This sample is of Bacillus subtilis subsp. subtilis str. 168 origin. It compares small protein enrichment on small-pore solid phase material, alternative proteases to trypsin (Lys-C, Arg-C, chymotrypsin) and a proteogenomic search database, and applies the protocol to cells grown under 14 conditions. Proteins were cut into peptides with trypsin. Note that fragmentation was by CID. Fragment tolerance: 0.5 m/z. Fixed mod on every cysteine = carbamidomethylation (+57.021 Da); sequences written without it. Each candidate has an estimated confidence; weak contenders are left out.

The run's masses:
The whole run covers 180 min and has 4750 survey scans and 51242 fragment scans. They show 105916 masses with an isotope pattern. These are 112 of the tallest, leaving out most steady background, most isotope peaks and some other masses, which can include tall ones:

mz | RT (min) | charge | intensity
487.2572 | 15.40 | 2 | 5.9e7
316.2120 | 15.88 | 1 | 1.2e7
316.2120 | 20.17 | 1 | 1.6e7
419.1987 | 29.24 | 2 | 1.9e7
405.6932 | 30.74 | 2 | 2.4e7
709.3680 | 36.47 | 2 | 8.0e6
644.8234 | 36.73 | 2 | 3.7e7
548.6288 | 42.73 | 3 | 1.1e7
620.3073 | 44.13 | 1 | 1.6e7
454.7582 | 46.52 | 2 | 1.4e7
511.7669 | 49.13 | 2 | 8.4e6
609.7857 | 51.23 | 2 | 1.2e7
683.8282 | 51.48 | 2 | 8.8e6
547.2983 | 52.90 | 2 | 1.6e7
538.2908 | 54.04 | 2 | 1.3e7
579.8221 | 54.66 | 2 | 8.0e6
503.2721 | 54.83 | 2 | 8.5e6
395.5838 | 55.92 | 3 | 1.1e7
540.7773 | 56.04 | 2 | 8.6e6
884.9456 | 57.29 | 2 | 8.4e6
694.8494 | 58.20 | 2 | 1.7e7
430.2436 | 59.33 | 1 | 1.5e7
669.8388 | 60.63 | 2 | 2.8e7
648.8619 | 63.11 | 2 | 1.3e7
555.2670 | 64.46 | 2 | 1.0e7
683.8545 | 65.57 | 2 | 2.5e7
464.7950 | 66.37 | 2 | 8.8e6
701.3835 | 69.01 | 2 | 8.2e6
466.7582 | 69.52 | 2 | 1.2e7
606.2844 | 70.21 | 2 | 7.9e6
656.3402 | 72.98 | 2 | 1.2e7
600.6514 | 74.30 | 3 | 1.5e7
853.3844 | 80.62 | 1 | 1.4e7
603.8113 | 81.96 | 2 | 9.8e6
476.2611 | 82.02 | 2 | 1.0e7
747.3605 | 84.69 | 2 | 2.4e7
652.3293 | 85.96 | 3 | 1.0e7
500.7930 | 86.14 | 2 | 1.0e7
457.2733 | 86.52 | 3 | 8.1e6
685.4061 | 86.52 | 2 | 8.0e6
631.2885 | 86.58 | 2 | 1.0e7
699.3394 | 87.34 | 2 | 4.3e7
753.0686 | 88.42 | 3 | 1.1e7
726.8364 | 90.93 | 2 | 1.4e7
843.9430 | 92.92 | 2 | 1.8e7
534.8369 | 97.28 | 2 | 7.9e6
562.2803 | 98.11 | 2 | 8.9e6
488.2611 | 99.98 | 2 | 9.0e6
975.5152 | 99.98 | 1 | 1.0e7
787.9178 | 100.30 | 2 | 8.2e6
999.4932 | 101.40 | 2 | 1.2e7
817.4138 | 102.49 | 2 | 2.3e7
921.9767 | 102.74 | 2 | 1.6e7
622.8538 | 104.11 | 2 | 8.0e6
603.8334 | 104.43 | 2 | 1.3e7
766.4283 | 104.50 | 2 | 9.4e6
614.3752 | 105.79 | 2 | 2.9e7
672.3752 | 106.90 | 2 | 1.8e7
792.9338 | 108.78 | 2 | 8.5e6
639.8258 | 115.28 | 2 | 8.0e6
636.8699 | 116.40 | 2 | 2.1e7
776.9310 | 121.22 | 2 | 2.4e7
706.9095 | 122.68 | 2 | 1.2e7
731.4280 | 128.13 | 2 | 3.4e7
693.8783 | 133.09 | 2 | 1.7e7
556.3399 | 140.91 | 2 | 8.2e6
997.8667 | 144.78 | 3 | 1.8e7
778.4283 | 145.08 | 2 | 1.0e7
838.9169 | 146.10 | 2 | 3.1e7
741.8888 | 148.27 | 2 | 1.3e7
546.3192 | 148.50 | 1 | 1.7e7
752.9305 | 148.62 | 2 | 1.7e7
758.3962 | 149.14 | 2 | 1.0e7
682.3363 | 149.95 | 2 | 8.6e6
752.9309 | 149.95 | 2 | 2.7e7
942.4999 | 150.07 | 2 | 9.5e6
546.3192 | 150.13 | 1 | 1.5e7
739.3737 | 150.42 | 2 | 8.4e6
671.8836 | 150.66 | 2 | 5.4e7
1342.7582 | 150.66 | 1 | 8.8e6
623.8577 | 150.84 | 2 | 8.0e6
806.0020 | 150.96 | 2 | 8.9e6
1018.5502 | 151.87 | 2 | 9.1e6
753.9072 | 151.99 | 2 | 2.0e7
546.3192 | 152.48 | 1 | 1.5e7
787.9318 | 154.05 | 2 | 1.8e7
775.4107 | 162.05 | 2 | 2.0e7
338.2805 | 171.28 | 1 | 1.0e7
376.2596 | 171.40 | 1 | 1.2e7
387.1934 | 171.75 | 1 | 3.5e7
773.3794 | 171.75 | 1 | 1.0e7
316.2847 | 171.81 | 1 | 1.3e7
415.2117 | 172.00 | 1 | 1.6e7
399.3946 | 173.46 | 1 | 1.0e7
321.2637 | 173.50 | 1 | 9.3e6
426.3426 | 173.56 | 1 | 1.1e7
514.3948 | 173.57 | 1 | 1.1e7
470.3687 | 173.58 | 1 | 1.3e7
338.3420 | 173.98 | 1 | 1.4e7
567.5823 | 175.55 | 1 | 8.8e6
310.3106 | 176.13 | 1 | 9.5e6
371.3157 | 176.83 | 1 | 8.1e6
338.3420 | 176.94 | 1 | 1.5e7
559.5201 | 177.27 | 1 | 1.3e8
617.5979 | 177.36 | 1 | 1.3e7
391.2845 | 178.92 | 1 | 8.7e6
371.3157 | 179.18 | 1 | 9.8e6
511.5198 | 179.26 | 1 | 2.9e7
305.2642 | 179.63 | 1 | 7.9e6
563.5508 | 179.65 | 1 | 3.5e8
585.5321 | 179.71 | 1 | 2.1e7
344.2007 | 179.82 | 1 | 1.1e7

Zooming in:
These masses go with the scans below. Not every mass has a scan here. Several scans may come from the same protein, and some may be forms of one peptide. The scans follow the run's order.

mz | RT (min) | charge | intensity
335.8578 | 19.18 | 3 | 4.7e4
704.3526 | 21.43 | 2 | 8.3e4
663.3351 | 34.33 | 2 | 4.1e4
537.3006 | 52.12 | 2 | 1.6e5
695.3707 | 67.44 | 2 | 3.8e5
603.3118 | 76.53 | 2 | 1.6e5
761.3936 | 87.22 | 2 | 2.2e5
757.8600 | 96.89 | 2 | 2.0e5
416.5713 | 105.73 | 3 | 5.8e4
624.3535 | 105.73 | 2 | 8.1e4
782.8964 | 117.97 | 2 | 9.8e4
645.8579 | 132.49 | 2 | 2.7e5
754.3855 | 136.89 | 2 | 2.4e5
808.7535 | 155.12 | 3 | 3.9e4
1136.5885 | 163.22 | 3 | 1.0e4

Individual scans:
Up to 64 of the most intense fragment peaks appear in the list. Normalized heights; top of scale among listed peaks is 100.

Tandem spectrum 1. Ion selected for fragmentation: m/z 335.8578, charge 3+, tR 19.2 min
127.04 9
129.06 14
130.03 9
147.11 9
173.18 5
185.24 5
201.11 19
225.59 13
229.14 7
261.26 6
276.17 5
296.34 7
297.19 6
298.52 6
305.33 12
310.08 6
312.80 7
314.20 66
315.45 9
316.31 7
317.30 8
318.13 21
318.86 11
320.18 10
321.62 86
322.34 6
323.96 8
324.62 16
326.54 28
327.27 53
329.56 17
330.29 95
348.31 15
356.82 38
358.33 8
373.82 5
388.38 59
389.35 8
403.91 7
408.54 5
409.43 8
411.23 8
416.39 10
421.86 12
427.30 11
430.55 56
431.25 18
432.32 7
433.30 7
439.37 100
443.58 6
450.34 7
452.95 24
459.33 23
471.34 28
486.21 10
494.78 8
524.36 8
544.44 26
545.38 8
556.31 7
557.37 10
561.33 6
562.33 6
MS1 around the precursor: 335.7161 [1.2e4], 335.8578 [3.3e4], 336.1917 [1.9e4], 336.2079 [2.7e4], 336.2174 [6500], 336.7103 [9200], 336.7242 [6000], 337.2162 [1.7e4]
Candidate: [Carbamyl]-RNLERFK (0.85)
From: Adenylosuccinate lyase (purB, P12047)
Annotation: 129.06 -> y1-H2O; 147.11 -> y1; 314.20 -> b2; 356.82 -> b5++; 403.91 -> y6++; 427.30 -> b3; 430.55 -> b6++; 450.34 -> y3; 556.31 -> b4

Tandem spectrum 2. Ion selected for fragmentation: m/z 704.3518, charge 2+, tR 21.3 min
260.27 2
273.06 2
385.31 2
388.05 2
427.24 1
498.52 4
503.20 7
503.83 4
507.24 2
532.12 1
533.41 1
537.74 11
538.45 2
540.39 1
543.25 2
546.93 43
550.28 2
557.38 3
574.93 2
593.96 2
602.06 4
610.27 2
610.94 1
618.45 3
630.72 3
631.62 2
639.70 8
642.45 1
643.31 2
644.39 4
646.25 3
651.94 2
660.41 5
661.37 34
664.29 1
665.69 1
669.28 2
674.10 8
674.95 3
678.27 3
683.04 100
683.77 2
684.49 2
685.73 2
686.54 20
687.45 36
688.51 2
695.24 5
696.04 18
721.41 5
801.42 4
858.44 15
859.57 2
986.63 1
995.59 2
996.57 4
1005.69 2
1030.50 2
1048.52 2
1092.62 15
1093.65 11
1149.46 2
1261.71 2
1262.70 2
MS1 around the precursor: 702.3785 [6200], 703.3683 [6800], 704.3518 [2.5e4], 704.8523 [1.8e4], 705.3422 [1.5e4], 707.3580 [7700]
Candidate: [Carbamyl]-SGQPHGNPGTATLK (0.80)
From: Putative dipeptidase YkvY (ykvY, O31689), if the peptide is right
Annotation: 498.52 -> y10++; 537.74 -> y11-H2O++; 546.93 -> y11++; 687.45 -> y7; 688.51 -> y7 M+1; 721.41 -> b7; 858.44 -> y9; 859.57 -> y9 M+1; 1092.62 -> y11; 1093.65 -> y11 M+1

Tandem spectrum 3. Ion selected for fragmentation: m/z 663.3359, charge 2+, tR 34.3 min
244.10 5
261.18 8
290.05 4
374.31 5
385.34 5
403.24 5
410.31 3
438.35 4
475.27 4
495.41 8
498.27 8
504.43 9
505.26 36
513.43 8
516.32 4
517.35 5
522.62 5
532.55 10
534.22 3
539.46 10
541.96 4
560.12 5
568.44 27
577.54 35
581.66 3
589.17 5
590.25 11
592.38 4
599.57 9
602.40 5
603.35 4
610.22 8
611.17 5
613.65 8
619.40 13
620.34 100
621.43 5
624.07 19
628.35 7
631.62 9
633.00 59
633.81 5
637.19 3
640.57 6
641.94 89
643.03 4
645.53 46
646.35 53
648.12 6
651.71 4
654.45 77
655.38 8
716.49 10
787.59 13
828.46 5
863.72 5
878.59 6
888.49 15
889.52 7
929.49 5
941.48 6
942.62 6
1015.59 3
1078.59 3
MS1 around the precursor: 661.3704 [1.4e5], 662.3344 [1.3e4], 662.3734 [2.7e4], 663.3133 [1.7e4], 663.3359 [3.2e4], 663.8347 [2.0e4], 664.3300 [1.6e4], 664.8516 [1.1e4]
Candidate: [Carbamyl]-EAGHTAAFIHTK (0.75)
From: Putative dipeptidase YkvY (ykvY, O31689), if the peptide is right
Annotation: 244.10 -> b2; 385.34 -> y3; 410.31 -> a4; 438.35 -> b4; 498.27 -> y4; 504.43 -> y9-H2O++; 539.46 -> b5; 568.44 -> y11-H2O++; 577.54 -> y11++; 592.38 -> b6-H2O; 610.22 -> b6; 628.35 -> y5-NH3; 645.53 -> y5; 654.45 -> p-H2O++; 716.49 -> y6; 787.59 -> y7; 828.46 -> b8; 888.49 -> y8; 889.52 -> y8 M+1; 941.48 -> b9; 1078.59 -> b10

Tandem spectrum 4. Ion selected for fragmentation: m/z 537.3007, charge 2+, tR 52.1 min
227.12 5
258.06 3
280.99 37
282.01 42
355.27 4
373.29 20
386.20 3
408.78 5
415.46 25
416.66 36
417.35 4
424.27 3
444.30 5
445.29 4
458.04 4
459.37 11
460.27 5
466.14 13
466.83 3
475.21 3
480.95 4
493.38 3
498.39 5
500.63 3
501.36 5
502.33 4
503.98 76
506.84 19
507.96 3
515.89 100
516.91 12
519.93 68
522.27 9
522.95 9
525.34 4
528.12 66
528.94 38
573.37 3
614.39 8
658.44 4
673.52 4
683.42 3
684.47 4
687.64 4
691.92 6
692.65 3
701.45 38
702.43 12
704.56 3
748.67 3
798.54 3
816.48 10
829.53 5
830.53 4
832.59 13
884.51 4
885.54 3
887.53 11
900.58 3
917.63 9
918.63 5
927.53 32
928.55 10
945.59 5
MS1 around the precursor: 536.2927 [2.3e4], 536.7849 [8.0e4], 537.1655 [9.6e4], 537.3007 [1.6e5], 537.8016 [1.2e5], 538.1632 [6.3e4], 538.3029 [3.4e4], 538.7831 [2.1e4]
Candidate: [Carbamyl]-ITSRLSPEK (0.80)
From: Adenylosuccinate lyase (purB, P12047), if the peptide is right
Annotation: 355.27 -> y3-H2O; 373.29 -> y3; 408.78 -> y7++; 459.37 -> y8++; 501.36 -> b4; 528.12 -> p-H2O++; 573.37 -> y5; 614.39 -> b5; 683.42 -> b6-H2O; 684.47 -> b6-NH3; 701.45 -> b6; 702.43 -> b6 M+1; 816.48 -> y7; 900.58 -> y8-NH3; 917.63 -> y8; 918.63 -> y8 M+1; 927.53 -> b8; 928.55 -> b8 M+1

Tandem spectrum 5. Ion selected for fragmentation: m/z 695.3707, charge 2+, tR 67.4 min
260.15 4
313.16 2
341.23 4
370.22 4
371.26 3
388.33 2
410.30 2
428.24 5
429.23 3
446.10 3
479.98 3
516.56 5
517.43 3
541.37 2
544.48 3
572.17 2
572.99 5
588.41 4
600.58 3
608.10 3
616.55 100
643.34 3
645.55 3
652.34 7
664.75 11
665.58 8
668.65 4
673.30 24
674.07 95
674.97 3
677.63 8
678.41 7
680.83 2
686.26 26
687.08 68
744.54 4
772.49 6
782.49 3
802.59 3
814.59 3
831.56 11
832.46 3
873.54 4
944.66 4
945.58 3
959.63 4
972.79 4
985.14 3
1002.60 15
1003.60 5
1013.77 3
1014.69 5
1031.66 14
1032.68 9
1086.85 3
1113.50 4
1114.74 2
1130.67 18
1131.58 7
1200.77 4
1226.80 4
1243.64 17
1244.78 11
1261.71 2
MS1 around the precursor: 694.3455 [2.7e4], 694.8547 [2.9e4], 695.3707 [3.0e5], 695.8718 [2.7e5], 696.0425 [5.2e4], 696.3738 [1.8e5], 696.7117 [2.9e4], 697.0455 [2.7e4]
Candidate: [Carbamyl]-DSISLSRAEQLK (0.90)
From: Putative dipeptidase YkvY (ykvY, O31689)
Annotation: 260.15 -> y2; 341.23 -> b3-H2O; 370.22 -> y3-H2O; 388.33 -> y3; 428.24 -> b4-H2O; 541.37 -> b5-H2O; 572.99 -> y10++; 588.41 -> y5; 616.55 -> y11++; 686.26 -> p-H2O++; 744.54 -> y6; 802.59 -> b7; 814.59 -> y7-NH3; 831.56 -> y7; 832.46 -> y7 M+1; 873.54 -> b8; 944.66 -> y8; 945.58 -> y8 M+1; 1002.60 -> b9; 1003.60 -> b9 M+1; 1014.69 -> y9-NH3; 1031.66 -> y9; 1032.68 -> y9 M+1; 1113.50 -> b10-NH3; 1130.67 -> b10; 1131.58 -> b10 M+1; 1243.64 -> b11; 1244.78 -> b11 M+1

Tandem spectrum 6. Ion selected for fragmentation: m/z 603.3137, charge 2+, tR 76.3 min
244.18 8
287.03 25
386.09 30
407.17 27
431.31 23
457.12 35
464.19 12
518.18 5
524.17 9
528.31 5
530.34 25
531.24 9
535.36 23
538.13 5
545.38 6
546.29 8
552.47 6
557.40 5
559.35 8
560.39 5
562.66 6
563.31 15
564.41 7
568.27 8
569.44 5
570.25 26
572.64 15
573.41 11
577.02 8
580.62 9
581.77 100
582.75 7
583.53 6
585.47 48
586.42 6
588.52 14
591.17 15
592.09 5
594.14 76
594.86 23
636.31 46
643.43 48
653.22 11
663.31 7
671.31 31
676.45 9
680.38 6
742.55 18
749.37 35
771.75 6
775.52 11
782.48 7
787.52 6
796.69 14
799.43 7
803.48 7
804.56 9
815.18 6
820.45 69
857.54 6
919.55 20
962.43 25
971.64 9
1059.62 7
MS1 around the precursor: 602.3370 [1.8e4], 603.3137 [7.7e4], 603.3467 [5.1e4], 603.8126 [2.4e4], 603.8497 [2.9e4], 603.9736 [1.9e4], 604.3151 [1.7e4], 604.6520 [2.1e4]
Candidate: [Carbamyl]-DGAVALTQYPK (0.85)
From: Putative dipeptidase YkvY (ykvY, O31689)
Annotation: 244.18 -> y2; 287.03 -> b3; 386.09 -> b4; 407.17 -> y3; 457.12 -> b5; 518.18 -> y4-NH3; 524.17 -> y10++; 535.36 -> y4; 570.25 -> b6; 594.14 -> p-H2O++; 636.31 -> y5; 653.22 -> b7-H2O; 671.31 -> b7; 749.37 -> y6; 782.48 -> b8-NH3; 799.43 -> b8; 803.48 -> y7-NH3; 820.45 -> y7; 919.55 -> y8; 962.43 -> b9; 1059.62 -> b10

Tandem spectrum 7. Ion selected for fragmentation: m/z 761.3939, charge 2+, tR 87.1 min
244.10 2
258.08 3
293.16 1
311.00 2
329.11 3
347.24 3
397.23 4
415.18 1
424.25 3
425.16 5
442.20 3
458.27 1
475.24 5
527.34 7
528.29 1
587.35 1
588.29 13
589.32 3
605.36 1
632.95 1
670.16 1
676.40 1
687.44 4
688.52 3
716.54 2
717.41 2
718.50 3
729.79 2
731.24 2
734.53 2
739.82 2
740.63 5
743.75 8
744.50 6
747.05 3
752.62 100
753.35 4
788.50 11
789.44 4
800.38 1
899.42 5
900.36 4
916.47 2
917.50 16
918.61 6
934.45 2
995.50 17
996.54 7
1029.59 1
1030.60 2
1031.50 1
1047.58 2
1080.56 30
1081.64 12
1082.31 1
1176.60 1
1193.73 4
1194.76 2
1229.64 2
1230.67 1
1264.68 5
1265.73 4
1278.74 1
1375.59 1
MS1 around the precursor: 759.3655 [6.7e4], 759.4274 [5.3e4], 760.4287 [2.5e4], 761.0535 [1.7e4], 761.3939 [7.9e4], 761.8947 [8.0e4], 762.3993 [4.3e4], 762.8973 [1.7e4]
Candidate: QEAIYETVLQAEK (0.99)
From: Putative dipeptidase YkvY (ykvY, O31689)
Annotation: 258.08 -> b2; 329.11 -> b3; 347.24 -> y3; 424.25 -> b4-H2O; 425.16 -> b4-NH3; 442.20 -> b4; 475.24 -> y4; 588.29 -> b5-NH3 or y5; 687.44 -> y6; 752.62 -> p-H2O++; 788.50 -> y7; 789.44 -> y7 M+1; 899.42 -> y8-H2O; 900.36 -> y8-H2O M+1; 916.47 -> b8-H2O; 917.50 -> y8; 918.61 -> y8 M+1; 934.45 -> b8; 1047.58 -> b9; 1080.56 -> y9; 1081.64 -> y9 M+1; 1193.73 -> y10; 1194.76 -> y10 M+1; 1264.68 -> y11; 1265.73 -> y11 M+1

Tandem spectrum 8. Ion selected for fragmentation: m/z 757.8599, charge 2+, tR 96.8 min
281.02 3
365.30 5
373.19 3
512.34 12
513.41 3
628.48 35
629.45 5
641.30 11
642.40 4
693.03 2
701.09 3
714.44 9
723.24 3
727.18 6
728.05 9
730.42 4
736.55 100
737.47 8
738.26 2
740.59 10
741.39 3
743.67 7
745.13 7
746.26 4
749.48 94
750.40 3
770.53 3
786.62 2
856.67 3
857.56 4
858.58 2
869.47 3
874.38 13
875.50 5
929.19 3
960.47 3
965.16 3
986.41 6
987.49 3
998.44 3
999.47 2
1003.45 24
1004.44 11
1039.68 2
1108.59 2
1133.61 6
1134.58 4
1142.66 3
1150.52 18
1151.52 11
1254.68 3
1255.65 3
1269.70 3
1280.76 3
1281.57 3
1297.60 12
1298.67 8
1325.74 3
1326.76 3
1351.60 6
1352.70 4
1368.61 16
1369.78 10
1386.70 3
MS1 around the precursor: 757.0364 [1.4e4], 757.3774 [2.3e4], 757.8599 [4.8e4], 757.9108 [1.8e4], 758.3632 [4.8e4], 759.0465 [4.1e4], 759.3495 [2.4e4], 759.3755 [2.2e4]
Candidate: [Carbamyl]-SETREVEEFFAK (0.85)
From: Adenylosuccinate lyase (purB, P12047)
Annotation: 365.30 -> y3; 512.34 -> y4; 513.41 -> y4 M+1; 628.48 -> y10++; 641.30 -> y5; 642.40 -> y5 M+1; 693.03 -> y11++; 869.47 -> y7; 874.38 -> b7; 875.50 -> b7 M+1; 986.41 -> b8-NH3; 987.49 -> b8-NH3 M+1; 998.44 -> y8; 999.47 -> y8 M+1; 1003.45 -> b8; 1004.44 -> b8 M+1; 1150.52 -> b9; 1151.52 -> b9 M+1; 1255.65 -> y10; 1297.60 -> b10; 1298.67 -> b10 M+1; 1351.60 -> b11-NH3; 1352.70 -> b11-NH3 M+1; 1368.61 -> b11; 1369.78 -> b11 M+1

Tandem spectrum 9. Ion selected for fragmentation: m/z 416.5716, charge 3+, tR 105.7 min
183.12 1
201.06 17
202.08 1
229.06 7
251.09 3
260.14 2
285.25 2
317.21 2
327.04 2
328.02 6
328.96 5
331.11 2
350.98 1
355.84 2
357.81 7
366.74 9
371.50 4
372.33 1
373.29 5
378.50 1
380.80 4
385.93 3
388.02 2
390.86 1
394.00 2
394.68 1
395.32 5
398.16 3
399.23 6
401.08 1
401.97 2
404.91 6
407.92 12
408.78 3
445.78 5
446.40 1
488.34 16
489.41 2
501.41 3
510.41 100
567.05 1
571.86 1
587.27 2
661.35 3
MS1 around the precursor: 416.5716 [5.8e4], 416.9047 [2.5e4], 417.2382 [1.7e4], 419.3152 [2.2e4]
Candidate: DLERFVDIIK (0.99)
From: Adenylosuccinate lyase (purB, P12047)
Annotation: 201.06 -> a2; 229.06 -> b2; 260.14 -> y2; 373.29 -> y3; 380.80 -> b6++; 445.78 -> y7++; 488.34 -> y4; 489.41 -> y4 M+1; 510.41 -> y8++; 661.35 -> b5

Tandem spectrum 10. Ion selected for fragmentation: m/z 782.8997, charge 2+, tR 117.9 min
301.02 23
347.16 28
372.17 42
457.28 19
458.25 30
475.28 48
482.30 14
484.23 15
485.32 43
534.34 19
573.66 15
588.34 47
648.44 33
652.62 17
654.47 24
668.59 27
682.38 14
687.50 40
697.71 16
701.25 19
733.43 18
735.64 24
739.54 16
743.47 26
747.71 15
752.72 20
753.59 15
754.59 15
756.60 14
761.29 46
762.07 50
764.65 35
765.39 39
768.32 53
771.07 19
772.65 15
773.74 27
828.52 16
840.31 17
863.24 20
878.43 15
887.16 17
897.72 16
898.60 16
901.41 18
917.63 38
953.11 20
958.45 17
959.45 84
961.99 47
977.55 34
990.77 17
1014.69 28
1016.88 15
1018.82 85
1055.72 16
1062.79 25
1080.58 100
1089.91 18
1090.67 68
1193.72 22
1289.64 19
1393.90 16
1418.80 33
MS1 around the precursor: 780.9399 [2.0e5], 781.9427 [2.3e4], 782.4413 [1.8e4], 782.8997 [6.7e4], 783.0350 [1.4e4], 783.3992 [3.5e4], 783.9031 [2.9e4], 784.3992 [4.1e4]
Relative to scan 7, the neutral mass is about 43.01 Da heavier. Recurring here: that scan's y3, y4, y6, y8, y9 and y10. Shifted by that mass: scan 7's b2 to 301.02, b3 to 372.17, b4 to 485.32, b8 to 977.55, b9 to 1090.67.
Candidate: [Carbamyl]-QEAIYETVLQAEK (0.90)
From: Putative dipeptidase YkvY (ykvY, O31689)
Annotation: 301.02 -> b2; 347.16 -> y3; 372.17 -> b3; 457.28 -> a4 or y4-H2O; 475.28 -> y4; 485.32 -> b4; 588.34 -> y5; 648.44 -> b5; 687.50 -> y6; 697.71 -> y12++; 878.43 -> b7; 917.63 -> y8; 959.45 -> b8-H2O; 977.55 -> b8; 1080.58 -> y9; 1090.67 -> b9; 1193.72 -> y10; 1289.64 -> b11; 1393.90 -> y12; 1418.80 -> b12

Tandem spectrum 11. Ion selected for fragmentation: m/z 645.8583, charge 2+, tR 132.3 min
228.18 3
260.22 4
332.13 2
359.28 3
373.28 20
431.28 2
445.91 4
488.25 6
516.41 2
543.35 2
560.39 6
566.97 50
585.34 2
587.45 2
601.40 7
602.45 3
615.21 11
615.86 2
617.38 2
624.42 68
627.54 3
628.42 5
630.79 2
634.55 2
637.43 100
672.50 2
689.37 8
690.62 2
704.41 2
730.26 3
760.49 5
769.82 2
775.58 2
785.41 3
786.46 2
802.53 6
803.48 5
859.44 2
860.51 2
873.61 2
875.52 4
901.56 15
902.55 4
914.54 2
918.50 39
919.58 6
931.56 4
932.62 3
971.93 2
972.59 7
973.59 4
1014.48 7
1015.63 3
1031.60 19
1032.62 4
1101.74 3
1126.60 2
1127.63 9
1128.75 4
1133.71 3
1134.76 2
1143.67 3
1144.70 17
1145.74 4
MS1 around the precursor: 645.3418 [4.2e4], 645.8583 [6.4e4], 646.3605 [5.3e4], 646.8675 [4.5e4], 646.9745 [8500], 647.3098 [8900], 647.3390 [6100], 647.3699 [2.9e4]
Against scan 9, this peptide measures about 43.01 Da heavier. Recurring here: that scan's y2, y4 and y7++. Moved by the same mass: scan 9's b5 to 704.41.
Candidate: [Carbamyl]-DLERFVDIIK (0.85)
From: Adenylosuccinate lyase (purB, P12047)
Annotation: 260.22 -> y2; 373.28 -> a3 or y3; 445.91 -> y7++; 488.25 -> y4; 566.97 -> y9++; 587.45 -> y5; 704.41 -> b5; 785.41 -> b6-H2O; 803.48 -> b6; 873.61 -> y7-NH3; 901.56 -> b7-NH3; 902.55 -> b7-NH3 M+1; 918.50 -> b7; 919.58 -> b7 M+1; 1014.48 -> b8-NH3; 1015.63 -> b8-NH3 M+1; 1031.60 -> b8; 1032.62 -> b8 M+1; 1126.60 -> b9-H2O; 1127.63 -> b9-NH3; 1128.75 -> b9-NH3 M+1; 1144.70 -> b9; 1145.74 -> b9 M+1

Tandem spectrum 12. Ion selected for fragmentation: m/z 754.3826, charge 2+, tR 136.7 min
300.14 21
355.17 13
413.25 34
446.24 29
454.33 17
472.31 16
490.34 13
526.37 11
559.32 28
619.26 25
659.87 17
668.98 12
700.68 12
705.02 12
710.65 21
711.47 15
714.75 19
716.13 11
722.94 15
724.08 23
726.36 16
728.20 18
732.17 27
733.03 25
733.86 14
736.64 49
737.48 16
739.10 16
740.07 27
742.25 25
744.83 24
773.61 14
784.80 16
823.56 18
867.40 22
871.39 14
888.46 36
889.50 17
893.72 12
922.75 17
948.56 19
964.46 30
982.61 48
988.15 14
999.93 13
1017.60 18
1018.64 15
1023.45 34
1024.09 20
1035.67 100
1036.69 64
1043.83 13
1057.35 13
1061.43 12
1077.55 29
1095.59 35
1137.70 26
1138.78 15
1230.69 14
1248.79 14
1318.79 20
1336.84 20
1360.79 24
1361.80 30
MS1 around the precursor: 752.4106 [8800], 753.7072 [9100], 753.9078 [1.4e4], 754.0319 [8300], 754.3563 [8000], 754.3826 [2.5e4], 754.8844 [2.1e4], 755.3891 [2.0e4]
Candidate: [Carbamyl]-QQILDTFETEIK (0.90)
From: Acireductone dioxygenase (mtnD, O31669)
Annotation: 300.14 -> b2; 413.25 -> b3; 472.31 -> y4-H2O; 490.34 -> y4; 526.37 -> b4; 619.26 -> y5; 668.98 -> y11++; 742.25 -> b6; 867.40 -> y7; 871.39 -> b7-H2O; 982.61 -> y8; 1077.55 -> y9-H2O; 1095.59 -> y9; 1230.69 -> b10-H2O; 1248.79 -> b10; 1336.84 -> y11; 1361.80 -> b11

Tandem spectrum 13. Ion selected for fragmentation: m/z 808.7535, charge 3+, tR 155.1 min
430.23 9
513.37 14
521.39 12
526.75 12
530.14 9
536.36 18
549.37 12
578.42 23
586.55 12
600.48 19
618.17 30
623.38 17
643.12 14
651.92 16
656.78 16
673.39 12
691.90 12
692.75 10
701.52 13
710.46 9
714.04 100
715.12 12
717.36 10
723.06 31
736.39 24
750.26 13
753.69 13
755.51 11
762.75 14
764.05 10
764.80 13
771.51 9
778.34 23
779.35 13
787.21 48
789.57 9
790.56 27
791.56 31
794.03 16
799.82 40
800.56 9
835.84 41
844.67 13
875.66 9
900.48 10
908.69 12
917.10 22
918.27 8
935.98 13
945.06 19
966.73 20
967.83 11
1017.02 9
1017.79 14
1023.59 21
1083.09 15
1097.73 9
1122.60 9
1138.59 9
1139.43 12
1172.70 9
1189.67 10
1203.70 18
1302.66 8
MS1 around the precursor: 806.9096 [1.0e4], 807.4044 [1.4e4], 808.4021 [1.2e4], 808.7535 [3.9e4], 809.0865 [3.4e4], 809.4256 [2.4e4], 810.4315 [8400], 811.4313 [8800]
Candidate: [Carbamyl]-WVHYGLTSTDVVDTALSYLLK (0.80)
From: Adenylosuccinate lyase (purB, P12047), if the peptide is right
Annotation: 536.36 -> y4; 623.38 -> y5; 651.92 -> b11++; 701.52 -> b12++; 736.39 -> y6; 800.56 -> b14-H2O++; 835.84 -> b15-H2O++; 900.48 -> b7; 908.69 -> y8; 935.98 -> b17-H2O++; 945.06 -> b17++; 1023.59 -> y9; 1083.09 -> b19++; 1122.60 -> y10; 1203.70 -> b10 or y11-H2O; 1302.66 -> b11

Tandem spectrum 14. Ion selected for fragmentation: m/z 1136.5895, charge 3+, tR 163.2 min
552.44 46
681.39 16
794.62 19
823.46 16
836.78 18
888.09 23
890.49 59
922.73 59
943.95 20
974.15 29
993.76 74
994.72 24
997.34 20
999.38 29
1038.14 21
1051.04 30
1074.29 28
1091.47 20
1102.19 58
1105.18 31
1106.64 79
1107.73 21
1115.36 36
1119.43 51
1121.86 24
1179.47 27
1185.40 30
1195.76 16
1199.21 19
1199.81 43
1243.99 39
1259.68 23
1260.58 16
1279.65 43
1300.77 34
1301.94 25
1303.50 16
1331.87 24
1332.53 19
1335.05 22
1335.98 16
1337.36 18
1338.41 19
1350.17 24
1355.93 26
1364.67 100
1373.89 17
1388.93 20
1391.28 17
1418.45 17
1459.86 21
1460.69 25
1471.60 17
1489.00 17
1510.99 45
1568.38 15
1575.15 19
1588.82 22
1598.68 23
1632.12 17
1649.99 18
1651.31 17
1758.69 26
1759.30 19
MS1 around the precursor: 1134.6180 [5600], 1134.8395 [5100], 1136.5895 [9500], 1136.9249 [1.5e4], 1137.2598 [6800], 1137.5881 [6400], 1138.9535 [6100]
Candidate: [Carbamyl]-LADYGVEVGTAALREGISEVEVLAQIEYELK (0.70)
From: Putative dipeptidase YkvY (ykvY, O31689), if the peptide is right
Annotation: 552.44 -> y4; 681.39 -> y5; 794.62 -> y6; 823.46 -> b16++; 890.49 -> b8; 922.73 -> y7; 993.76 -> y8; 994.72 -> y8 M+1; 1102.19 -> b21++; 1106.64 -> y9; 1107.73 -> y9 M+1; 1119.43 -> b11; 1199.21 -> b23-H2O++; 1243.99 -> b24++; 1259.68 -> y23++; 1364.67 -> b26++; 1373.89 -> y25++; 1459.86 -> b14; 1575.15 -> b29++; 1588.82 -> b15; 1649.99 -> y14

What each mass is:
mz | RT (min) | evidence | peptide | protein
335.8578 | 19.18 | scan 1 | [Carbamyl]-RNLERFK | purB
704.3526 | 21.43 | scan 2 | [Carbamyl]-SGQPHGNPGTATLK (uncertain) | ykvY, if the peptide is right
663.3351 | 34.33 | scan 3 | [Carbamyl]-EAGHTAAFIHTK (uncertain) | ykvY, if the peptide is right
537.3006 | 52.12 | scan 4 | [Carbamyl]-ITSRLSPEK (uncertain) | purB, if the peptide is right
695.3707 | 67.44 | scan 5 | [Carbamyl]-DSISLSRAEQLK | ykvY
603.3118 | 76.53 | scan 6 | [Carbamyl]-DGAVALTQYPK | ykvY
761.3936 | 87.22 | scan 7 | QEAIYETVLQAEK | ykvY
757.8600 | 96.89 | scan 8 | [Carbamyl]-SETREVEEFFAK | purB
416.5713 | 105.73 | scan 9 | DLERFVDIIK | purB
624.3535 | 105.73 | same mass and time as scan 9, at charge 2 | DLERFVDIIK | purB
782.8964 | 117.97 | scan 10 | [Carbamyl]-QEAIYETVLQAEK | ykvY
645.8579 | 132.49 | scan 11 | [Carbamyl]-DLERFVDIIK | purB
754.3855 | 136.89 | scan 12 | [Carbamyl]-QQILDTFETEIK | mtnD
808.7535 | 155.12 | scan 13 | [Carbamyl]-WVHYGLTSTDVVDTALSYLLK (uncertain) | purB, if the peptide is right
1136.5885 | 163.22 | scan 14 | [Carbamyl]-LADYGVEVGTAALREGISEVEVLAQIEYELK (uncertain) | ykvY, if the peptide is right

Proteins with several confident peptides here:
- Scans 1, 8, 9 and 11: 3 peptides of Adenylosuccinate lyase (purB, P12047). These scans cover residues 116-125, 163-169 and 246-257 of its 431 residues. Scans 4 and 13 may belong here too.
- Scans 5, 6, 7 and 10: 3 peptides of Putative dipeptidase YkvY (ykvY, O31689). These scans cover residues 105-116, 247-259 and 348-358 of its 363 residues. Scans 2, 3 and 14 may belong here too.